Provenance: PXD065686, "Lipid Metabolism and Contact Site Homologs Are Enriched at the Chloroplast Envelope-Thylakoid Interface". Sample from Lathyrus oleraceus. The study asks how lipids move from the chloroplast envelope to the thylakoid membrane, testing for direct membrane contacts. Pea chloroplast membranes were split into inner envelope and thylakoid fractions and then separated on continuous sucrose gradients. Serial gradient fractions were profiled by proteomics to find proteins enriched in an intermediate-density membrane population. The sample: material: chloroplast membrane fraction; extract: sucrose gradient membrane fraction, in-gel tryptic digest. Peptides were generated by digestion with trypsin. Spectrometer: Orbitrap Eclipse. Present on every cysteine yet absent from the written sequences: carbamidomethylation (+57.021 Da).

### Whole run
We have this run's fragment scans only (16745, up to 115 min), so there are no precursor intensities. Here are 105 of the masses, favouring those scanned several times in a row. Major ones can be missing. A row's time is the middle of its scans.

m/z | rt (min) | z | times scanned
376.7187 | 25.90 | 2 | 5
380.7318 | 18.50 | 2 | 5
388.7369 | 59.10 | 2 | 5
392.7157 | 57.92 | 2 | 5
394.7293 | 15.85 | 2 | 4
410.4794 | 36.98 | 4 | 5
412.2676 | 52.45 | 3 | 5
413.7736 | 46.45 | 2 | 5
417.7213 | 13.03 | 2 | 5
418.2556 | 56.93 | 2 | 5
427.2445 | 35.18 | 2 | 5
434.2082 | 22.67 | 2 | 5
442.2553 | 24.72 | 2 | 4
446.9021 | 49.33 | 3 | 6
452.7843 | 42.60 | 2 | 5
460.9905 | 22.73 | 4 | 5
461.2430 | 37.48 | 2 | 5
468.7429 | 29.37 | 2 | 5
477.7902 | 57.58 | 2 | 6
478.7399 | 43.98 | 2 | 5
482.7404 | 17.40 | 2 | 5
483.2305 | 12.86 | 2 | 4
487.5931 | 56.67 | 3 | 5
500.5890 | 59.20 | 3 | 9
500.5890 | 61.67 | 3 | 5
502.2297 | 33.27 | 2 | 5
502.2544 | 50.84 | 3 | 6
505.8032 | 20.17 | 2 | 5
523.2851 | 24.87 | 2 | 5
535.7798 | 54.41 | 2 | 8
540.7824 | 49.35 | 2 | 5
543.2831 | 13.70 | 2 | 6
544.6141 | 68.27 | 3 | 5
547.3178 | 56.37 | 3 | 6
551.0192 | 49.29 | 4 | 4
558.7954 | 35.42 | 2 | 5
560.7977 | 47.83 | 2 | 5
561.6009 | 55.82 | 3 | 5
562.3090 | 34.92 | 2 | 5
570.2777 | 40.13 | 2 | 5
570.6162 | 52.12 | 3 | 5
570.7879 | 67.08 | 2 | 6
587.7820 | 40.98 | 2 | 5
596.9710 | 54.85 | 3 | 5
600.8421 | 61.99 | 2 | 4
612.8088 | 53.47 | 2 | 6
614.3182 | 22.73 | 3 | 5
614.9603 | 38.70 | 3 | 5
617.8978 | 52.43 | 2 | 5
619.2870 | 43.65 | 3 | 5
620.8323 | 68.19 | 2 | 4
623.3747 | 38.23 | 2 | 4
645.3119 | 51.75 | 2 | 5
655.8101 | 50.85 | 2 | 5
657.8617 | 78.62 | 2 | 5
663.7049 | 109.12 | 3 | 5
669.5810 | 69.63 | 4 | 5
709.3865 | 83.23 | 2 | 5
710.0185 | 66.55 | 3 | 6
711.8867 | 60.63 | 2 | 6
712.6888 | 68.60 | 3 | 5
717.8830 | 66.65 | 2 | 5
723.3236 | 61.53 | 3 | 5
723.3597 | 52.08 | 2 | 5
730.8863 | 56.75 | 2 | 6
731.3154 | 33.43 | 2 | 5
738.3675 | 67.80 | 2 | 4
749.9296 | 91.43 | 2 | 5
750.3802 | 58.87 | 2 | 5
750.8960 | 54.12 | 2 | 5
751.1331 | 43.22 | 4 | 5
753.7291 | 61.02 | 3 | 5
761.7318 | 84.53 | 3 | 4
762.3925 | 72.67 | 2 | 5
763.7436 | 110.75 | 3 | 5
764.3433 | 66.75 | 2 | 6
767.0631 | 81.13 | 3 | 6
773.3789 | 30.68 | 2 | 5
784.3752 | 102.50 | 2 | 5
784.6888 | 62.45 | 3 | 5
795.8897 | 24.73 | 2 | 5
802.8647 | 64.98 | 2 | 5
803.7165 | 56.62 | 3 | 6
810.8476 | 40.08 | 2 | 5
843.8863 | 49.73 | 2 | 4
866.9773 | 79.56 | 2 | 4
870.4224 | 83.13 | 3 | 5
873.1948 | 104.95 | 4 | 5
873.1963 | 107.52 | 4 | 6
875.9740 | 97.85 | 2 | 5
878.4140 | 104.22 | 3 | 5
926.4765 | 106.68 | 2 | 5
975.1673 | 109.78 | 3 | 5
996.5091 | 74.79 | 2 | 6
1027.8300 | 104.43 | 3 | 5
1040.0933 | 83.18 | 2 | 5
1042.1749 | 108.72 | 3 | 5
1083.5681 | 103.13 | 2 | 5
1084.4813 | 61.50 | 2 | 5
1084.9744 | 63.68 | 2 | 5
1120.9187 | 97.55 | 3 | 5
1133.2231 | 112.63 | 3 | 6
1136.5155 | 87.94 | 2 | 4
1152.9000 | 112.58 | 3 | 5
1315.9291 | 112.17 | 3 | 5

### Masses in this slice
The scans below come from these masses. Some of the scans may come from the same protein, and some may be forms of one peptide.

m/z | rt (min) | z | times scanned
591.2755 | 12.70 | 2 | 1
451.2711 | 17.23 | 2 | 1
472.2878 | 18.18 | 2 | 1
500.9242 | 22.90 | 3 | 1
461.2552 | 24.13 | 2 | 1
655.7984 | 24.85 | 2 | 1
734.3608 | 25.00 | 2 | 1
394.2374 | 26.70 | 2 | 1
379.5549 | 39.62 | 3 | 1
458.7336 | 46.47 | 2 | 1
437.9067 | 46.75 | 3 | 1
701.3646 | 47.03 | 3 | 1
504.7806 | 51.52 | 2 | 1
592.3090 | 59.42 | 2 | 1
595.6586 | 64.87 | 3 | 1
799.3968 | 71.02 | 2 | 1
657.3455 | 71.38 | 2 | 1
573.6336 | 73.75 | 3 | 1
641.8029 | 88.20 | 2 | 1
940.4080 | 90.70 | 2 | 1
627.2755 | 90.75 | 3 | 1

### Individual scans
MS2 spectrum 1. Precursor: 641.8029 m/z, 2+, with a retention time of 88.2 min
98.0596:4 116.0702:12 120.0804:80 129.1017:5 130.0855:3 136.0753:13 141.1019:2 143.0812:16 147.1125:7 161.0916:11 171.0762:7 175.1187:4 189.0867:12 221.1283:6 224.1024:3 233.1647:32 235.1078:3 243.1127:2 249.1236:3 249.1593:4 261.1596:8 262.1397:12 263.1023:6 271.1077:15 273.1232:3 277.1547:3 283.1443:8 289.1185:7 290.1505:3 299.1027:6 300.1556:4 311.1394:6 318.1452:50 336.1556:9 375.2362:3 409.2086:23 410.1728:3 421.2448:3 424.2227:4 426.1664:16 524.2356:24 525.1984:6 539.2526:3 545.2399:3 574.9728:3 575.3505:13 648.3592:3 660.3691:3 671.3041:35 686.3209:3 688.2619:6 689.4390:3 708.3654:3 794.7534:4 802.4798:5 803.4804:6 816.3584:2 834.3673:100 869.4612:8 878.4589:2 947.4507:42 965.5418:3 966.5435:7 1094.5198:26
Ions assigned: 120.08 -> F immonium; 129.10 -> y1-H2O; 130.09 -> y1-NH3; 136.08 -> Y immonium; 147.11 -> y1; 161.09 -> a2; 171.08 -> b2-H2O; 189.09 -> b2; 221.13 -> int TF-CO; 233.16 -> int FI-CO; 235.11 -> int FD-CO; 249.12 -> int TF; 249.16 -> int IY-CO; 261.16 -> int FI; 262.14 -> y2; 263.10 -> int FD; 277.15 -> int IY; 283.14 -> int YF-CO; 311.14 -> int YF; 318.15 -> b3-H2O; 336.16 -> b3; 409.21 -> y3; 410.17 -> int FDF; 424.22 -> int FIY; 426.17 -> int YFD; 524.24 -> y4; 525.20 -> int FDFD; 539.25 -> y8-NH3++; 671.30 -> y5; 816.36 -> y6-H2O; 834.37 -> y6; 947.45 -> y7; 1094.52 -> y8
Peptide: STFIYFDFDK (prob. 99%)

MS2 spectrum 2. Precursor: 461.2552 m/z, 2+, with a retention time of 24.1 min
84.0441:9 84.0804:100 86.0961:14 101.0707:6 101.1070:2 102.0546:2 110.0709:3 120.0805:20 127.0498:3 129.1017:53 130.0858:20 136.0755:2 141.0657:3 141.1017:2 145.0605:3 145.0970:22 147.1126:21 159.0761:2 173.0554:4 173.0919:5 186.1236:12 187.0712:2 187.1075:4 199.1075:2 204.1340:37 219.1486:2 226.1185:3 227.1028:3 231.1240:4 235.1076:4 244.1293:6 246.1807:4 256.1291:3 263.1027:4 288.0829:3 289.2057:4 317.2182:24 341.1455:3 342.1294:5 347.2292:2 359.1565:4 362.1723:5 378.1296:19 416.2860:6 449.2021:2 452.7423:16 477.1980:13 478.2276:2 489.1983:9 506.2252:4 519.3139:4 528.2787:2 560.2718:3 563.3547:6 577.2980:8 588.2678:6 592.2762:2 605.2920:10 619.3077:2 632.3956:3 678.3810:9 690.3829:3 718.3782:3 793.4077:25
Ions assigned: 84.08 -> K-NH3 immonium; 86.10 -> L/I immonium; 101.11 -> a1; 120.08 -> F immonium; 129.10 -> y1-H2O; 130.09 -> y1-NH3; 147.11 -> y1; 186.12 -> y2-H2O; 187.11 -> y2-NH3; 204.13 -> y2; 226.12 -> b2-H2O; 227.10 -> b2-NH3; 235.11 -> int DF-CO; 244.13 -> b2; 263.10 -> int DF; 317.22 -> y3; 341.15 -> b3-H2O; 342.13 -> b3-NH3; 359.16 -> b3; 362.17 -> int DFV; 378.13 -> int DDF; 416.29 -> y4; 452.74 -> precursor-NH3++; 477.20 -> int DDFV; 478.23 -> a4; 489.20 -> b4-NH3; 506.23 -> b4; 563.35 -> y5; 577.30 -> a5; 588.27 -> b5-NH3; 605.29 -> b5; 678.38 -> y6; 690.38 -> a6; 718.38 -> b6; 793.41 -> y7
Peptide: KDDFVLGK (prob. 99%)

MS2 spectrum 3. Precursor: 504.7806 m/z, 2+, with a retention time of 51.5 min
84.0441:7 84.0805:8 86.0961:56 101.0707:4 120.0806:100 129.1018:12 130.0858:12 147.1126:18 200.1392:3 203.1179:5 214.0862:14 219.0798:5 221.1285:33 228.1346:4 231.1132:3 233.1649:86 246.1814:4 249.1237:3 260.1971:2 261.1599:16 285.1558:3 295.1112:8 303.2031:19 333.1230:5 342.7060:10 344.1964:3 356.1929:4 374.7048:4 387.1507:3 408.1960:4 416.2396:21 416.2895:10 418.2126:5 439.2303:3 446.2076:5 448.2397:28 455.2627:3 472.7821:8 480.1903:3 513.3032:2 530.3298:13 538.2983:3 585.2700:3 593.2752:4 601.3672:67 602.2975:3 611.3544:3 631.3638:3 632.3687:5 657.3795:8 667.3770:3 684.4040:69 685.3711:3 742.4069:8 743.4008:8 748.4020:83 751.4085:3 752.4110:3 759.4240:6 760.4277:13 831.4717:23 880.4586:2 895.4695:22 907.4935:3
Ions assigned: 84.08 -> K-NH3 immonium; 86.10 -> L/I immonium; 120.08 -> F immonium; 129.10 -> y1-H2O; 130.09 -> y1-NH3; 147.11 -> y1; 200.14 -> int NI-CO; 219.08 -> int M[+15.9949]A; 228.13 -> int NI; 233.16 -> a2; 246.18 -> y2; 261.16 -> b2; 285.16 -> int NIG; 295.11 -> int FM[+15.9949]; 303.20 -> y3; 333.12 -> int M[+15.9949]AN; 342.71 -> y7-CH4SO++; 344.20 -> b3-CH4SO; 356.19 -> int ANIG; 374.70 -> y7++; 408.20 -> b3; 416.24 -> y8-CH4SO++; 416.29 -> y4; 446.21 -> int M[+15.9949]ANI; 448.24 -> y8++; 472.78 -> precursor-CH4SO++; 480.19 -> int FM[+15.9949]AN; 513.30 -> y5-NH3; 530.33 -> y5; 593.28 -> b5; 601.37 -> y6; 684.40 -> y7-CH4SO; 748.40 -> y7; 831.47 -> y8-CH4SO; 895.47 -> y8
Peptide: LFM[+15.9949]ANIGVK (prob. 99%)

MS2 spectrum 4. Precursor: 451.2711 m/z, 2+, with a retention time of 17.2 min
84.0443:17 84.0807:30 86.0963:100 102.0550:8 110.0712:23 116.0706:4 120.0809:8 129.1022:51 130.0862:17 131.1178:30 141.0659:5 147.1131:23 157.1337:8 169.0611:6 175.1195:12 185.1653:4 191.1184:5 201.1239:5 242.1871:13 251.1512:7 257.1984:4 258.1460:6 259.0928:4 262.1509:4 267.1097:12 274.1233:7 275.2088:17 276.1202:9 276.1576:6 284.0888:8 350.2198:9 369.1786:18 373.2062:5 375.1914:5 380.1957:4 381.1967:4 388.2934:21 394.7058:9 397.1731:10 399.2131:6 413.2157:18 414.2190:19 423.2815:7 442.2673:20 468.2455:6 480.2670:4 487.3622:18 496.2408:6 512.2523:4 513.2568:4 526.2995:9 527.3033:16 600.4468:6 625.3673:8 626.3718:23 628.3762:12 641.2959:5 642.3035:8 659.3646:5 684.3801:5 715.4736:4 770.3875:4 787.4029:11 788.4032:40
Ions assigned: 84.04 -> E-H2O immonium; 84.08 -> K-NH3 immonium; 86.10 -> L/I immonium; 102.06 -> a1; 129.10 -> y1-H2O; 130.09 -> y1-NH3; 147.11 -> y1; 169.06 -> b2-H2O; 257.20 -> y2-H2O; 275.21 -> y2; 284.09 -> b3-H2O; 388.29 -> y3; 397.17 -> b4-H2O; 442.27 -> precursor-H2O++; 487.36 -> y4; 496.24 -> b5-H2O; 600.45 -> y5; 715.47 -> y6
Peptide: EGDLVLKK (prob. 98%)

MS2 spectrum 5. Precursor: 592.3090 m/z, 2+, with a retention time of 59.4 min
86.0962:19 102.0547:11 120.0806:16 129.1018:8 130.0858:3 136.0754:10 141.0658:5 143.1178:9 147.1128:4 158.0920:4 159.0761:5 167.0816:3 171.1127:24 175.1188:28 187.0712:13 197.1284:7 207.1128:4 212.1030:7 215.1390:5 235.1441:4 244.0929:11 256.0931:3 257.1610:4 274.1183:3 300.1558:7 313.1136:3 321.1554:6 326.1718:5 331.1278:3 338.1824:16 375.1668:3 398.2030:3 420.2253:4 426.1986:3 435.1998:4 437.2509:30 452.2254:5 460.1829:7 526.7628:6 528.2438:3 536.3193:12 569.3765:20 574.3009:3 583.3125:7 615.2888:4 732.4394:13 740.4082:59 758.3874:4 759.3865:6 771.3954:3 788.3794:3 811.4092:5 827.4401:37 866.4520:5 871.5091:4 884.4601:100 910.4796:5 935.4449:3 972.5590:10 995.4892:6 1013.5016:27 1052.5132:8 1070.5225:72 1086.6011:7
Ions assigned: 86.10 -> L/I immonium; 102.05 -> E immonium; 120.08 -> F immonium; 136.08 -> Y immonium; 143.12 -> a2; 158.09 -> y1-NH3; 159.08 -> int GE-CO; 171.11 -> b2; 175.12 -> y1; 187.07 -> int GE; 244.09 -> int GEG; 300.16 -> b3; 321.16 -> y2-NH3; 338.18 -> y2; 420.23 -> y3-NH3; 426.20 -> b5-H2O; 437.25 -> y3; 526.76 -> y10-H2O++; 536.32 -> y4; 740.41 -> y6; 827.44 -> y7; 866.45 -> y8-H2O; 884.46 -> y8; 995.49 -> y9-H2O; 1013.50 -> y9; 1052.51 -> y10-H2O; 1070.52 -> y10
Peptide: LGEGSFGVVYR (prob. 99%)

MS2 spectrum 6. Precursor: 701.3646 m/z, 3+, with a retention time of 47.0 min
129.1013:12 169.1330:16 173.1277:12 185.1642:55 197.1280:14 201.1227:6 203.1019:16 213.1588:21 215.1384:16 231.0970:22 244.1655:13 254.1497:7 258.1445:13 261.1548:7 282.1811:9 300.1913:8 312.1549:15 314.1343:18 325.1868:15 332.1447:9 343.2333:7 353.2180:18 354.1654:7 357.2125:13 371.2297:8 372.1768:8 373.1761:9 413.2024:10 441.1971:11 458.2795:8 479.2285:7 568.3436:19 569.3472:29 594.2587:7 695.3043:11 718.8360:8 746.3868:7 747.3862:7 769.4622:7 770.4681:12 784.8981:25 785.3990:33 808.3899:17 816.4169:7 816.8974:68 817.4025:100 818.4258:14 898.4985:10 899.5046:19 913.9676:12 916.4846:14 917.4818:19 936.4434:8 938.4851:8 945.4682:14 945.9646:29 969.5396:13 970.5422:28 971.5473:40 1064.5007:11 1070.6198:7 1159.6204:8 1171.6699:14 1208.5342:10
Ions assigned: 129.10 -> y1-H2O; 185.16 -> a2; 213.16 -> b2; 258.14 -> int SAV; 261.15 -> y2; 282.18 -> b3-H2O; 300.19 -> b3; 312.15 -> int PVD; 343.23 -> a4; 353.22 -> b4-H2O; 371.23 -> b4; 441.20 -> int PVDE; 479.23 -> y4; 594.26 -> y5; 695.30 -> y6; 718.84 -> y12++; 784.90 -> y14-CH4SO++; 785.40 -> y14-CH4SO++ isotope; 808.39 -> y7; 816.90 -> y14++; 817.40 -> y14++ isotope; 936.44 -> y8; 945.47 -> y17++; 945.96 -> y17++ isotope; 1064.50 -> y9
Peptide: VISAVPVDEKQQLTDM[+15.9949]ANK (prob. 99%)

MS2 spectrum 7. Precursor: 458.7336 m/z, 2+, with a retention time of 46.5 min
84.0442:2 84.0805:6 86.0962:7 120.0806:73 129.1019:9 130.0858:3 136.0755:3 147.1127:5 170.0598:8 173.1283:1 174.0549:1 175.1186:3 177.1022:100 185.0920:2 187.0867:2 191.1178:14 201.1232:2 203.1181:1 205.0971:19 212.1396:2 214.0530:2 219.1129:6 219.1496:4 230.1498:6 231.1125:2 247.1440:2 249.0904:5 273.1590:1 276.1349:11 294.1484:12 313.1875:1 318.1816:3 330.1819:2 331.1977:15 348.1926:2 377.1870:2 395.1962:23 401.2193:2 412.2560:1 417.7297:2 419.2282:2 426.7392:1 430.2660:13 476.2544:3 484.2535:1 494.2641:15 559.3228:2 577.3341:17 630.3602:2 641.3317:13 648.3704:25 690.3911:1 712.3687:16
Ions assigned: 84.08 -> K-NH3 immonium; 120.08 -> F immonium; 129.10 -> y1-H2O; 130.09 -> y1-NH3; 147.11 -> y1; 173.13 -> int VT-CO; 177.10 -> a2; 187.09 -> b2-H2O; 191.12 -> int FA-CO; 201.12 -> int VT; 205.10 -> b2; 219.11 -> int FA; 219.15 -> int FV-CO; 230.15 -> y2-CH4SO; 247.14 -> int FV; 249.09 -> int TM[+15.9949]; 276.13 -> b3; 294.15 -> y2; 318.18 -> int AFV; 330.18 -> int FVT-H2O; 331.20 -> y3-CH4SO; 348.19 -> int FVT; 377.19 -> y3-H2O; 395.20 -> y3; 419.23 -> int AFVT; 430.27 -> y4-CH4SO; 476.25 -> y4-H2O; 494.26 -> y4; 577.33 -> y5-CH4SO; 641.33 -> y5; 648.37 -> y6-CH4SO; 712.37 -> y6
Peptide: GFAFVTM[+15.9949]K (prob. 99%)

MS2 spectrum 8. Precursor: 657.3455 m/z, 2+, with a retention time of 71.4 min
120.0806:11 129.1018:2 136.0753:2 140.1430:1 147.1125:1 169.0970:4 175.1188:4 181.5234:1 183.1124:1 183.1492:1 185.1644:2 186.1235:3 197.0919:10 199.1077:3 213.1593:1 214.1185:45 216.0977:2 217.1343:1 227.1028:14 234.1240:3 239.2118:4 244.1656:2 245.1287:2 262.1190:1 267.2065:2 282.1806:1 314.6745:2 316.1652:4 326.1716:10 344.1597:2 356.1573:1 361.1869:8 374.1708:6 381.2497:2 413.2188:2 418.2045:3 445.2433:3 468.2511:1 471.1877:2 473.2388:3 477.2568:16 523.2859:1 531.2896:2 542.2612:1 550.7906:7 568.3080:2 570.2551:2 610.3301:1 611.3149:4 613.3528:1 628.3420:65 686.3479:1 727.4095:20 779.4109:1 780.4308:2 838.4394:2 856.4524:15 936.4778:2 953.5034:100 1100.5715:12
Ions assigned: 120.08 -> F immonium; 175.12 -> y1; 186.12 -> a2; 197.09 -> b2-NH3; 199.11 -> int PE-CO; 214.12 -> b2; 217.13 -> int FP-CO; 227.10 -> int PE; 234.12 -> int NF-CO; 245.13 -> int FP; 262.12 -> int NF; 314.67 -> y6++; 326.17 -> int PEV; 344.16 -> b3-NH3; 361.19 -> b3; 374.17 -> int FPE; 418.20 -> y4; 468.25 -> y9-H2O++; 473.24 -> int FPEV; 477.26 -> y9++; 531.29 -> y5; 550.79 -> y10++; 570.26 -> b5-NH3; 610.33 -> y6-H2O; 611.31 -> y6-NH3; 628.34 -> y6; 686.35 -> b6; 727.41 -> y7; 838.44 -> y8-H2O; 856.45 -> y8; 936.48 -> b9-NH3; 953.50 -> b9; 1100.57 -> y10
Peptide: VNFPEVPIGGER (prob. 99%)

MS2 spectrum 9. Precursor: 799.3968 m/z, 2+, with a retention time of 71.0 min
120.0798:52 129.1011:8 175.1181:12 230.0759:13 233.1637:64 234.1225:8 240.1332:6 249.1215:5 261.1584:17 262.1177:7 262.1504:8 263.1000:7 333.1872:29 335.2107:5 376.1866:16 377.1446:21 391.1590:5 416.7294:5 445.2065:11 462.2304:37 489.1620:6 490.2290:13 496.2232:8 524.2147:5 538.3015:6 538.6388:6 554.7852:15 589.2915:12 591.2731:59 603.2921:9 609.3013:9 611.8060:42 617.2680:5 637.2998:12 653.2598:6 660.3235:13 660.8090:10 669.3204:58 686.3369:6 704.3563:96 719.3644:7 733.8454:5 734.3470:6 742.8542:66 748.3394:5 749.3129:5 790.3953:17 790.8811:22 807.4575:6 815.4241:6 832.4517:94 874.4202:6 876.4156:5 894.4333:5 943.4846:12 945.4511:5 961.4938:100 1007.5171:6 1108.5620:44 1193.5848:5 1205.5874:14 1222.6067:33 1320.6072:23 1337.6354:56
Ions assigned: 120.08 -> F immonium; 175.12 -> y1; 230.08 -> int DN; 233.16 -> a2; 234.12 -> int NF-CO; 261.16 -> b2; 262.12 -> int NF; 262.15 -> y2; 263.10 -> int FD; 333.19 -> y3; 376.19 -> b3; 377.14 -> int FDN; 391.16 -> int NFE; 416.73 -> y7++; 445.21 -> y4-NH3; 462.23 -> y4; 490.23 -> b4; 524.21 -> int FDNF; 554.79 -> y9++; 591.27 -> y5; 603.29 -> y10-NH3++; 609.30 -> a5; 611.81 -> y10++; 637.30 -> b5; 660.81 -> y11-NH3++; 669.32 -> y11++; 704.36 -> y6; 733.85 -> y12-H2O++; 734.35 -> y12-NH3++; 742.85 -> y12++; 749.31 -> b6-NH3; 790.40 -> precursor-H2O++; 790.88 -> precursor-NH3++; 815.42 -> y7-NH3; 832.45 -> y7; 894.43 -> b7; 943.48 -> y8-H2O; 961.49 -> y8; 1007.52 -> b8; 1108.56 -> y9; 1205.59 -> y10-NH3; 1222.61 -> y10; 1320.61 -> y11-NH3; 1337.64 -> y11
Peptide: LFDNFEKLEEASR (prob. 99%)

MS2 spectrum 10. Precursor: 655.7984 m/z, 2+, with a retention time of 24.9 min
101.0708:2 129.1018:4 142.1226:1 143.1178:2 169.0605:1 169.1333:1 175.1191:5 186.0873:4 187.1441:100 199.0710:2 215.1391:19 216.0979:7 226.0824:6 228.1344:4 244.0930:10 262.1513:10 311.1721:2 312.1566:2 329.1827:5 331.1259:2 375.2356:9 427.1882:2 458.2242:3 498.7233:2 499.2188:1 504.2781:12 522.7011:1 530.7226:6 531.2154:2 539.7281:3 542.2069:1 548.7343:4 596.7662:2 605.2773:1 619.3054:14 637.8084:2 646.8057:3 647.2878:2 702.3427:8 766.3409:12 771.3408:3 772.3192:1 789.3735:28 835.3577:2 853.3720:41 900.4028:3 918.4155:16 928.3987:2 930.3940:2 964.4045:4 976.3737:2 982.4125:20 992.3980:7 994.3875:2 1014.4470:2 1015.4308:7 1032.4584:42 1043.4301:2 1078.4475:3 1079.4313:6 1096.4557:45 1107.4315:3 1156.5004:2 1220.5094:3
Ions assigned: 175.12 -> y1; 187.14 -> a2; 215.14 -> b2; 216.10 -> int NE-CO; 226.08 -> int NE-H2O; 228.13 -> int LN; 244.09 -> int NE; 262.15 -> y2; 311.17 -> b3-H2O; 312.16 -> b3-NH3; 329.18 -> b3; 331.13 -> int NES; 375.24 -> y3; 427.19 -> y7++; 458.22 -> b4; 504.28 -> y4; 539.73 -> y9-H2O++; 548.73 -> y9++; 596.77 -> y10-NH3++; 605.28 -> y10++; 619.31 -> y5; 647.29 -> precursor-NH3++; 702.34 -> y6-CH4SO; 766.34 -> y6; 789.37 -> y7-CH4SO; 835.36 -> y7-H2O; 853.37 -> y7; 918.42 -> y8-CH4SO; 964.40 -> y8-H2O; 982.41 -> y8; 1032.46 -> y9-CH4SO; 1078.45 -> y9-H2O; 1079.43 -> y9-NH3; 1096.46 -> y9
Peptide: TLNESM[+15.9949]DELSR (prob. 99%)

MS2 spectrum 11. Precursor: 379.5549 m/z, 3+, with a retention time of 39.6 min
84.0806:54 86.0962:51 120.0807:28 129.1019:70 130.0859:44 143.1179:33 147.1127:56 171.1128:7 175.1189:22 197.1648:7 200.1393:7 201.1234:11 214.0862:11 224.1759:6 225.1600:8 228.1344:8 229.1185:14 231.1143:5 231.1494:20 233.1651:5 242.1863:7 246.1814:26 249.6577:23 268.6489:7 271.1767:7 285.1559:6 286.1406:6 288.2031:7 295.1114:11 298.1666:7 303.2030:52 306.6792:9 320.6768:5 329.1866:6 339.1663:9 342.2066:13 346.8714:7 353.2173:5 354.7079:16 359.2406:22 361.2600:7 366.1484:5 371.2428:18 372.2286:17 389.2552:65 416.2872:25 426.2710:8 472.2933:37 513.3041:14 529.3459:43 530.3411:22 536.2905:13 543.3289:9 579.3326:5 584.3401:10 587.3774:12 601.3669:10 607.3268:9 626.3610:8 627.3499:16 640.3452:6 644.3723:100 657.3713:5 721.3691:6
Compared with scan 3, this peptide measures about 128.10 Da heavier. The peaks in common include that scan's y1, y2, y3, y4 and y6. Moved by the same mass: that scan's b2 to 389.26 (b3 here), b3 to 536.29 (b4 here), b5 to 721.37 (b6 here).
Ions assigned: 84.08 -> K-NH3 immonium; 86.10 -> L/I immonium; 120.08 -> F immonium; 129.10 -> y1-H2O; 130.09 -> y1-NH3; 143.12 -> int IG-CO; 147.11 -> y1; 171.11 -> int IG; 200.14 -> int NI-CO; 224.18 -> b2-H2O; 225.16 -> b2-NH3; 228.13 -> int NI; 242.19 -> b2; 246.18 -> y2; 268.65 -> b4++; 285.16 -> int NIG; 295.11 -> int FM[+15.9949]; 303.20 -> y3; 361.26 -> a3; 366.15 -> int FM[+15.9949]A; 371.24 -> b3-H2O; 372.23 -> b3-NH3; 389.26 -> b3; 416.29 -> y4; 472.29 -> b4-CH4SO; 513.30 -> y5-NH3; 536.29 -> b4; 543.33 -> b5-CH4SO; 579.33 -> a5; 584.34 -> y6-NH3; 601.37 -> y6; 607.33 -> b5; 657.37 -> b6-CH4SO; 721.37 -> b6
Peptide: KLFM[+15.9949]ANIGVK (prob. 99%)

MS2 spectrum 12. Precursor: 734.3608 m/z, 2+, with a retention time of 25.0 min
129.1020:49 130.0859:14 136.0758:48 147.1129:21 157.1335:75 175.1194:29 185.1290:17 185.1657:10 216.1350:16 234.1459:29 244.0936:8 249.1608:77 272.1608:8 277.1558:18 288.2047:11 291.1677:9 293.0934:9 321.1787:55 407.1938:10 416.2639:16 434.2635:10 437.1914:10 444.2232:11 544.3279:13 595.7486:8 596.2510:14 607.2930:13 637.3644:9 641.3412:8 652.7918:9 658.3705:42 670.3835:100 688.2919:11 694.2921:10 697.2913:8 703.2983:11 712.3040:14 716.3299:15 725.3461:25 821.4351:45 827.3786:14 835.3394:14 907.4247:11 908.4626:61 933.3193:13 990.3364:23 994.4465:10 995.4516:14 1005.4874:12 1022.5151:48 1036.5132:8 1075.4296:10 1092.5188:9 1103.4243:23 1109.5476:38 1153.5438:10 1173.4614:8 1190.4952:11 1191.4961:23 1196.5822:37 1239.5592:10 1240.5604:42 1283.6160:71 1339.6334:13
Ions assigned: 136.08 -> Y immonium; 157.13 -> a2; 175.12 -> y1; 185.13 -> b2; 272.16 -> b3; 288.20 -> y2; 416.26 -> y3; 544.33 -> y4; 641.34 -> y5-NH3; 658.37 -> y5; 821.44 -> y6; 908.46 -> y7; 1005.49 -> y8-NH3; 1022.52 -> y8; 1092.52 -> y9-NH3; 1109.55 -> y9; 1196.58 -> y10; 1283.62 -> y11
Peptide: AISSSNSYNQQLR (prob. 99%)

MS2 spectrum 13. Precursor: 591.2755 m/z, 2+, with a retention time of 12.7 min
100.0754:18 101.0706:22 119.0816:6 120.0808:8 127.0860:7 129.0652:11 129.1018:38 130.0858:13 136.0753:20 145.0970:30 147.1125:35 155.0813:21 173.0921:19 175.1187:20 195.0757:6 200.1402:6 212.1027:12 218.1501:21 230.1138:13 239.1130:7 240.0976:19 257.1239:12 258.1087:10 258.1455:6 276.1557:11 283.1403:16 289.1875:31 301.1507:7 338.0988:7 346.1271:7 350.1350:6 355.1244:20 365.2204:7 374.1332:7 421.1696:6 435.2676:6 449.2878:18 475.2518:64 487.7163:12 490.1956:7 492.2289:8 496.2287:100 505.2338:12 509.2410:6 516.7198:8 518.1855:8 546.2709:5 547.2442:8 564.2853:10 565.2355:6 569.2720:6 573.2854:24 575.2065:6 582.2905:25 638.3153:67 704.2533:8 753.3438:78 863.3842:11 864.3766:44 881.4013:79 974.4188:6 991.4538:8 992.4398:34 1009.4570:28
Ions assigned: 101.07 -> Q immonium; 129.10 -> y1-H2O; 130.09 -> y1-NH3; 136.08 -> Y immonium; 145.10 -> a2; 147.11 -> y1; 155.08 -> b2-H2O; 173.09 -> b2; 200.14 -> y2-H2O; 212.10 -> int TQ-H2O; 218.15 -> y2; 230.11 -> int TQ; 240.10 -> int GEA-H2O; 257.12 -> int QQ; 258.11 -> int GEA; 283.14 -> b3-H2O; 289.19 -> y3; 301.15 -> b3; 350.14 -> int YGE; 421.17 -> int YGEA; 475.25 -> y5; 496.23 -> y9-H2O++; 505.23 -> y9++; 547.24 -> y10-NH3++; 638.32 -> y6; 753.34 -> y7; 863.38 -> y8-H2O; 864.38 -> y8-NH3; 881.40 -> y8; 991.45 -> y9-H2O; 992.44 -> y9-NH3; 1009.46 -> y9
Peptide: ATQQDYGEAAK (prob. 99%)

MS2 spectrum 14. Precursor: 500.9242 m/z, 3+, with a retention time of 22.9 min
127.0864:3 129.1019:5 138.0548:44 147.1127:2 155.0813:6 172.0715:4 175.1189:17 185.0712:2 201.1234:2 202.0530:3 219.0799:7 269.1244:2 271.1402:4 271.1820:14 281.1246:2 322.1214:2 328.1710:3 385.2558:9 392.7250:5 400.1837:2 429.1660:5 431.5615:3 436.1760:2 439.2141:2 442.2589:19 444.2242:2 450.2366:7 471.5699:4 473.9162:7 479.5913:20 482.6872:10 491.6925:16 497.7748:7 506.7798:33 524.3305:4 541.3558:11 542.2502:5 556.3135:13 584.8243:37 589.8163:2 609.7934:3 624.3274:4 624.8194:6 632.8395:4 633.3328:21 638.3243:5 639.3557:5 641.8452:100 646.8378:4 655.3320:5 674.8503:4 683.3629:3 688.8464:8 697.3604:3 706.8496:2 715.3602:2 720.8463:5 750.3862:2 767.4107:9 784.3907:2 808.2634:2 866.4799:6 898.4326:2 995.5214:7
Ions assigned: 155.08 -> b2-CH4SO; 172.07 -> int NG; 175.12 -> y1; 219.08 -> b2; 269.12 -> b3-CH4SO; 271.14 -> int NGV; 271.18 -> y4++; 385.26 -> y3; 392.73 -> y6++; 400.18 -> int NGVE; 442.26 -> y7++; 479.59 -> precursor-CH4SO+++; 497.77 -> y8-H2O++; 506.78 -> y8++; 524.33 -> y4-NH3; 541.36 -> y4; 556.31 -> y9++; 584.82 -> y10++; 632.84 -> y11-H2O++; 633.33 -> y11-NH3++; 639.36 -> y5-NH3; 641.85 -> y11++; 683.36 -> y12-CH4SO++; 706.85 -> y12-NH3++; 715.36 -> y12++; 767.41 -> y6-NH3; 866.48 -> y7-NH3; 995.52 -> y8-NH3
Peptide: AM[+15.9949]NGVEVQDRPLR (prob. 99%)

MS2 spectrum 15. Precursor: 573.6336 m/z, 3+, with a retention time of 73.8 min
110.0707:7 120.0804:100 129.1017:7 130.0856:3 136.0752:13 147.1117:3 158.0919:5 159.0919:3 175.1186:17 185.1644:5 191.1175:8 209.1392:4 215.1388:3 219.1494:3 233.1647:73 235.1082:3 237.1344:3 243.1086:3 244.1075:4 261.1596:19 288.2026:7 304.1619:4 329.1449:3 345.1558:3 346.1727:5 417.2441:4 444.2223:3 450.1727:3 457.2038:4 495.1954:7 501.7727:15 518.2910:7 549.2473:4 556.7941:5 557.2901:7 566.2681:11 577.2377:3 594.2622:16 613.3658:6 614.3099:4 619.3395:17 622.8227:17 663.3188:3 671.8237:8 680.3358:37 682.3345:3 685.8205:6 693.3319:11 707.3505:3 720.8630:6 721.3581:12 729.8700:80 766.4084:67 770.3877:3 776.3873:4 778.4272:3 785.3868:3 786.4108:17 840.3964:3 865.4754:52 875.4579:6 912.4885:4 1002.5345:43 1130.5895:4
Ions assigned: 110.07 -> H immonium; 120.08 -> F immonium; 158.09 -> y1-NH3; 175.12 -> y1; 209.14 -> int HV-CO; 215.14 -> int TL; 233.16 -> a2; 237.13 -> int HV; 243.11 -> int NQ; 261.16 -> b2; 304.16 -> y2; 329.14 -> int VDN; 417.24 -> y3; 457.20 -> int VDNQ; 495.20 -> int DNQH; 501.77 -> y8++; 518.29 -> y4; 556.79 -> y9-H2O++; 557.29 -> y9-NH3++; 614.31 -> y10-NH3++; 619.34 -> y5; 622.82 -> y10++; 671.82 -> y11-NH3++; 680.34 -> y11++; 720.86 -> y12-H2O++; 721.36 -> y12-NH3++; 729.87 -> y12++; 766.41 -> y6; 786.41 -> y13++; 865.48 -> y7; 1002.53 -> y8; 1130.59 -> y9
Peptide: FLVDNQHVFTTLER (prob. 99%)

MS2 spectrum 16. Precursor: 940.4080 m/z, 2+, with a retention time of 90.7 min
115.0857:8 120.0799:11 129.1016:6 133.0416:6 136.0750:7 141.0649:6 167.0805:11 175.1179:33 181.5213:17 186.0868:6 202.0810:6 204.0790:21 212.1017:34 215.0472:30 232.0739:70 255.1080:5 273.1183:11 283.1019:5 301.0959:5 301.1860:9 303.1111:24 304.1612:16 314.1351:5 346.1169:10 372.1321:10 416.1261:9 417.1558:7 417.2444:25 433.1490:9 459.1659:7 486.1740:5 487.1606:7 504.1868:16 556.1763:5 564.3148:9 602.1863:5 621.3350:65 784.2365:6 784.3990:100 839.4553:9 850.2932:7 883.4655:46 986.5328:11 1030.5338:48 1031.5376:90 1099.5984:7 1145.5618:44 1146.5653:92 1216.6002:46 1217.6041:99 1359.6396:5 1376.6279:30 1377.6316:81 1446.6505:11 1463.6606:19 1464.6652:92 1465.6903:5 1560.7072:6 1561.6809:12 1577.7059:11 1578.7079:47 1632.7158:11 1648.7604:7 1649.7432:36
Ions assigned: 120.08 -> F immonium; 133.04 -> C(cam) immonium; 136.08 -> Y immonium; 175.12 -> y1; 186.09 -> int AN; 202.08 -> int NS; 204.08 -> a2; 232.07 -> b2; 255.11 -> int ANS-H2O; 273.12 -> int ANS; 303.11 -> b3; 304.16 -> y2; 346.12 -> int CAN; 417.16 -> b4; 417.24 -> y3; 433.15 -> int CANS; 486.17 -> b5-H2O; 487.16 -> b5-NH3; 504.19 -> b5; 564.31 -> y4; 621.34 -> y5; 784.40 -> y6; 883.47 -> y7; 1030.53 -> y8; 1145.56 -> y9; 1216.60 -> y10; 1376.63 -> y11; 1463.66 -> y12; 1577.71 -> y13
Peptide: ACANSCADFVYGFLER (prob. 99%)

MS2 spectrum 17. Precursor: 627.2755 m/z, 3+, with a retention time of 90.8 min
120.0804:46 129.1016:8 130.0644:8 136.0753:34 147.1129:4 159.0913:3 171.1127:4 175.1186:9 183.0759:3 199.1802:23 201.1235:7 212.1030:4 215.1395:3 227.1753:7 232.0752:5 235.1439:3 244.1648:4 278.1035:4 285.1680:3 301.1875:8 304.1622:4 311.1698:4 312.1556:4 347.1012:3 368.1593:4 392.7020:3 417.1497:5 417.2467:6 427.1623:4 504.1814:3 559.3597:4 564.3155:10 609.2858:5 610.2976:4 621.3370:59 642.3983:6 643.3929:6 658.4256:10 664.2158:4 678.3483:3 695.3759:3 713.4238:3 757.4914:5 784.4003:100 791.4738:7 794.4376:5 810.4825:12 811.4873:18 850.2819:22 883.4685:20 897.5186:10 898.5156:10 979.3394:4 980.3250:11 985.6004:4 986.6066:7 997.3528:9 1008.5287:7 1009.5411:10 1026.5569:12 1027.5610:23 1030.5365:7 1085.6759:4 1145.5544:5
Same neutral mass as scan 16, in a different charge state and at about the same time. The peaks in common include that scan's y2, y3, y4, y5, y6, y7, y8 and y9.
Ions assigned: 120.08 -> F immonium; 136.08 -> Y immonium; 175.12 -> y1; 232.08 -> b2; 304.16 -> y2; 311.17 -> y5++; 347.10 -> int CAD; 368.16 -> int YGF; 392.70 -> y6++; 417.15 -> b4; 417.25 -> y3; 504.18 -> b5; 564.32 -> y4; 621.34 -> y5; 664.22 -> b6; 784.40 -> y6; 850.28 -> b8; 883.47 -> y7; 979.34 -> b9-H2O; 980.33 -> b9-NH3; 997.35 -> b9; 1030.54 -> y8; 1145.55 -> y9
Peptide: ACANSCADFVYGFLER (prob. 99%)

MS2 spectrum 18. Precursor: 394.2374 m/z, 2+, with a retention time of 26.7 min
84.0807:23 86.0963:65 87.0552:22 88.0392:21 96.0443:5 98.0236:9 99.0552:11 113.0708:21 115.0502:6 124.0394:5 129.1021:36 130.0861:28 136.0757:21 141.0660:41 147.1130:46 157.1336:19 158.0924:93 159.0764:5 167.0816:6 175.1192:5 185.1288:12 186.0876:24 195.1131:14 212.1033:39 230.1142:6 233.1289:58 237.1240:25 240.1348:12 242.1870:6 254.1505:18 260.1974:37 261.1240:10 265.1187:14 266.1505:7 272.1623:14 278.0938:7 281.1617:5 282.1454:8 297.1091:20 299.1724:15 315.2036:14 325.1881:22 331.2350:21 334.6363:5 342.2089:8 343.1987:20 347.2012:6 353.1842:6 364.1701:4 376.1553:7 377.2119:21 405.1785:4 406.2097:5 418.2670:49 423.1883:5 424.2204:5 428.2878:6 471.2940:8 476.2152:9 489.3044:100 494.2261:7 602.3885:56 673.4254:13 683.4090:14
Ions assigned: 84.08 -> K-NH3 immonium; 86.10 -> L/I immonium; 87.06 -> a1; 129.10 -> y1-H2O; 130.09 -> y1-NH3; 141.07 -> int AS-H2O; 147.11 -> y1; 157.13 -> int AL-CO; 158.09 -> a2; 159.08 -> int AS; 185.13 -> int AL; 186.09 -> b2; 212.10 -> int ASA-H2O; 230.11 -> int ASA; 242.19 -> y2-H2O; 254.15 -> int LAS-H2O; 260.20 -> y2; 272.16 -> int LAS; 281.16 -> b3-H2O; 282.15 -> b3-NH3; 299.17 -> b3; 331.24 -> y3; 343.20 -> int ALAS; 353.18 -> b4-NH3; 418.27 -> y4; 471.29 -> y5-H2O; 489.30 -> y5; 602.39 -> y6; 673.43 -> y7
Peptide: NALASALK (prob. 99%)

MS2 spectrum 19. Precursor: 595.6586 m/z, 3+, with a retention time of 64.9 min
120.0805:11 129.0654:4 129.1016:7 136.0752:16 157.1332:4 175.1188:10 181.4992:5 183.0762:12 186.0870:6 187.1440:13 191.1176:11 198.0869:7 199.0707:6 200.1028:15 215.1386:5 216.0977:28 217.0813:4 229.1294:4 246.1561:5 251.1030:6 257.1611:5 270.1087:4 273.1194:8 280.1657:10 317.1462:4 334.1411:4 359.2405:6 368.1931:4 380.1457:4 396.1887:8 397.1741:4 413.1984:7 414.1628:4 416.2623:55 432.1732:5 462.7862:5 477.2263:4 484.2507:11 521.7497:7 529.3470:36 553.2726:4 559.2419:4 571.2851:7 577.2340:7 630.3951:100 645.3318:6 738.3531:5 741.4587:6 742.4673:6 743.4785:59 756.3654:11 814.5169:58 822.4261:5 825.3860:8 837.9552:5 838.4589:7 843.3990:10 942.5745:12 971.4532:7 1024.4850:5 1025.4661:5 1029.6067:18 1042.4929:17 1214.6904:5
Ions assigned: 175.12 -> y1; 183.08 -> b2-NH3; 186.09 -> int QG; 187.14 -> int IT-CO; 198.09 -> int QS-H2O; 200.10 -> b2; 215.14 -> int IT; 216.10 -> int QS; 229.13 -> a3; 246.16 -> y2; 273.12 -> int SGQ; 359.24 -> y3; 416.26 -> y4; 462.79 -> y9-H2O++; 484.25 -> b6; 529.35 -> y5; 553.27 -> b7-H2O; 571.29 -> b7; 630.40 -> y6; 738.35 -> b9-H2O; 743.48 -> y7; 756.37 -> b9; 814.52 -> y8; 825.39 -> b10-H2O; 843.40 -> b10; 942.57 -> y9; 971.45 -> b11; 1024.49 -> b12-H2O; 1025.47 -> b12-NH3; 1029.61 -> y10; 1042.49 -> b12; 1214.69 -> y12
Peptide: AQGGGLSGQSQAITLGIAR (prob. 99%)

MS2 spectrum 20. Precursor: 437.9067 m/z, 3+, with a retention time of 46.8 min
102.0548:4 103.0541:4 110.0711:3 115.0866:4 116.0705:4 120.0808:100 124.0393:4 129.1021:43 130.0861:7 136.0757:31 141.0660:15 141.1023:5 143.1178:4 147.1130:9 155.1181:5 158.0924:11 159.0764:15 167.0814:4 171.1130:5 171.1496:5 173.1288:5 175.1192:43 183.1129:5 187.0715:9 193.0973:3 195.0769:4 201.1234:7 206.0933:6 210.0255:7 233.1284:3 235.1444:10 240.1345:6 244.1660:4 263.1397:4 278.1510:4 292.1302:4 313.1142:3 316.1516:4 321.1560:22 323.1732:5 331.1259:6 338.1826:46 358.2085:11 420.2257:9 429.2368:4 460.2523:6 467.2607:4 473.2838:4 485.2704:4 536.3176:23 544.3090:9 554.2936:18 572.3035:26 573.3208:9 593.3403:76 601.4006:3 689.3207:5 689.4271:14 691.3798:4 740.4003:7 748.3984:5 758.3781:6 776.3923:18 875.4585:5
Against scan 5, the neutral mass is about 128.09 Da heavier. Shared peaks include that scan's y1, y2, y4 and y6.
Ions assigned: 102.05 -> E immonium; 120.08 -> F immonium; 136.08 -> Y immonium; 141.10 -> b3-H2O++; 143.12 -> int LG-CO; 158.09 -> y1-NH3; 159.08 -> int GE-CO; 171.11 -> int LG; 175.12 -> y1; 187.07 -> int GE; 235.14 -> int VY-CO; 263.14 -> int VY; 292.13 -> int GSF; 321.16 -> y2-NH3; 331.13 -> int GEGS; 338.18 -> y2; 420.23 -> y3-NH3; 467.26 -> b5-H2O; 485.27 -> b5; 536.32 -> y4; 544.31 -> a6; 554.29 -> b6-H2O; 572.30 -> b6; 593.34 -> y5; 740.40 -> y6; 748.40 -> a8; 758.38 -> b8-H2O; 776.39 -> b8; 875.46 -> b9
Peptide: KLGEGSFGVVYR (prob. 99%)

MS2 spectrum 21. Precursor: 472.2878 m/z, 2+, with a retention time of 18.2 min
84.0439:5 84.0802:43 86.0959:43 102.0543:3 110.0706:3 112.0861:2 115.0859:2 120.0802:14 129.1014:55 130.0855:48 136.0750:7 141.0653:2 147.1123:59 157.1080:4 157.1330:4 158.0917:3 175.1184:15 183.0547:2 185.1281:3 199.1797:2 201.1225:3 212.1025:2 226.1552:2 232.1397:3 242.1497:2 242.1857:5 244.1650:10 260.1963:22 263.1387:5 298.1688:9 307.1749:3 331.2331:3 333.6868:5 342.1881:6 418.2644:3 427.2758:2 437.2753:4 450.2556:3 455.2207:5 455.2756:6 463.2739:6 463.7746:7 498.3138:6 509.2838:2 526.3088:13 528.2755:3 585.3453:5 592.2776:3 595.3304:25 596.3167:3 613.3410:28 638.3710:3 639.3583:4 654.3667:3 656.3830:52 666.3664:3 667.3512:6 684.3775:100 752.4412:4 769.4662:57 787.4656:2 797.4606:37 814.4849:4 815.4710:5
Compared with scan 18, this peptide measures about 156.10 Da heavier. Shared peaks include scan 18's y1, y2, y3 and y4. Moved by the same mass: that scan's b2 to 342.19 (b3 here), b3 to 455.28 (b4 here).
Ions assigned: 84.08 -> K-NH3 immonium; 86.10 -> L/I immonium; 112.09 -> R-NH3 immonium; 129.10 -> y1-H2O; 130.09 -> y1-NH3; 147.11 -> y1; 157.13 -> int AL-CO; 185.13 -> int AL; 201.12 -> y4-NH3++; 242.19 -> y2-H2O; 260.20 -> y2; 298.17 -> b6-H2O++; 307.17 -> b6++; 331.23 -> y3; 333.69 -> b7-H2O++; 342.19 -> b3; 418.26 -> y4; 427.28 -> a4; 455.28 -> b4; 463.77 -> precursor-NH3++; 498.31 -> a5; 509.28 -> b5-NH3; 526.31 -> b5; 585.35 -> a6; 595.33 -> b6-H2O; 596.32 -> b6-NH3; 613.34 -> b6; 656.38 -> a7; 666.37 -> b7-H2O; 667.35 -> b7-NH3; 684.38 -> b7; 769.47 -> a8; 787.47 -> y8; 797.46 -> b8
Peptide: RNALASALK (prob. 99%)

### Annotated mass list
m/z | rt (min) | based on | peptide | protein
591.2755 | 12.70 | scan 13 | ATQQDYGEAAK | non-specific serine/threonine protein kinase (A0A9D5B780)
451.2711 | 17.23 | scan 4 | EGDLVLKK | non-specific serine/threonine protein kinase (A0A9D5B780)
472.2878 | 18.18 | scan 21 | RNALASALK | non-specific serine/threonine protein kinase (A0A9D5B780)
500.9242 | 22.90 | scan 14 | AM[+15.9949]NGVEVQDRPLR | RRM domain-containing protein (A0A9D5B1Y1)
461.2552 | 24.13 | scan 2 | KDDFVLGK | non-specific serine/threonine protein kinase (A0A9D5B780)
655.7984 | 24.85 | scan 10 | TLNESM[+15.9949]DELSR | non-specific serine/threonine protein kinase (A0A9D5B780)
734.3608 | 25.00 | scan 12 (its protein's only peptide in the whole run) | AISSSNSYNQQLR | Transaldolase (A0A9D4VI08) (rests on one peptide)
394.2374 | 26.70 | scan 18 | NALASALK | non-specific serine/threonine protein kinase (A0A9D5B780)
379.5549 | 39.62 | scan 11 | KLFM[+15.9949]ANIGVK | Uncharacterized protein (A0A9D5AHJ7)
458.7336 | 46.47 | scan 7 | GFAFVTM[+15.9949]K | RRM domain-containing protein (A0A9D5B1Y1)
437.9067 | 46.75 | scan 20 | KLGEGSFGVVYR | non-specific serine/threonine protein kinase (A0A9D5B780)
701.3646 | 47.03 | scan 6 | VISAVPVDEKQQLTDM[+15.9949]ANK | Uncharacterized protein (A0A9D5AHJ7)
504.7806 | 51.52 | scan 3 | LFM[+15.9949]ANIGVK | Uncharacterized protein (A0A9D5AHJ7)
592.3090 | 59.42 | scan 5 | LGEGSFGVVYR | non-specific serine/threonine protein kinase (A0A9D5B780)
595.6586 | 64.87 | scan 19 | AQGGGLSGQSQAITLGIAR | Small ribosomal subunit protein uS9c (A0A9D4W0X8)
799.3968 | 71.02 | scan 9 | LFDNFEKLEEASR | Uncharacterized protein (A0A9D5AHJ7)
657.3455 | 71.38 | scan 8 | VNFPEVPIGGER | RRM domain-containing protein (A0A9D5B1Y1)
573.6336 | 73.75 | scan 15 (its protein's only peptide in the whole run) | FLVDNQHVFTTLER | Inactive heme oxygenase 2 (A0A9D4W1Y8) (rests on one peptide)
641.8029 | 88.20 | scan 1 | STFIYFDFDK | Uncharacterized protein (A0A9D5AHJ7)
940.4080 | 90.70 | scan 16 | ACANSCADFVYGFLER | non-specific serine/threonine protein kinase (A0A9D5B780)
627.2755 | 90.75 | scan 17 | ACANSCADFVYGFLER | non-specific serine/threonine protein kinase (A0A9D5B780)

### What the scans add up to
- Scans 1, 3, 6, 9 and 11: 5 peptides of Uncharacterized protein (KIW84_057006, A0A9D5AHJ7). These scans cover residues 112-121 and 157-198 of its 230 residues.
- Scans 2, 4, 5, 10, 13, 16, 17, 18, 20 and 21: 9 peptides of non-specific serine/threonine protein kinase (KIW84_022900, A0A9D5B780). These scans cover residues 144-163, 174-181, 199-214, 486-496, 534-542 and 550-560 of its 575 residues.
- Scans 7, 8 and 14: 3 peptides of RRM domain-containing protein (KIW84_036254, A0A9D5B1Y1). These scans cover residues 154-161, 185-196 and 275-287 of its 360 residues.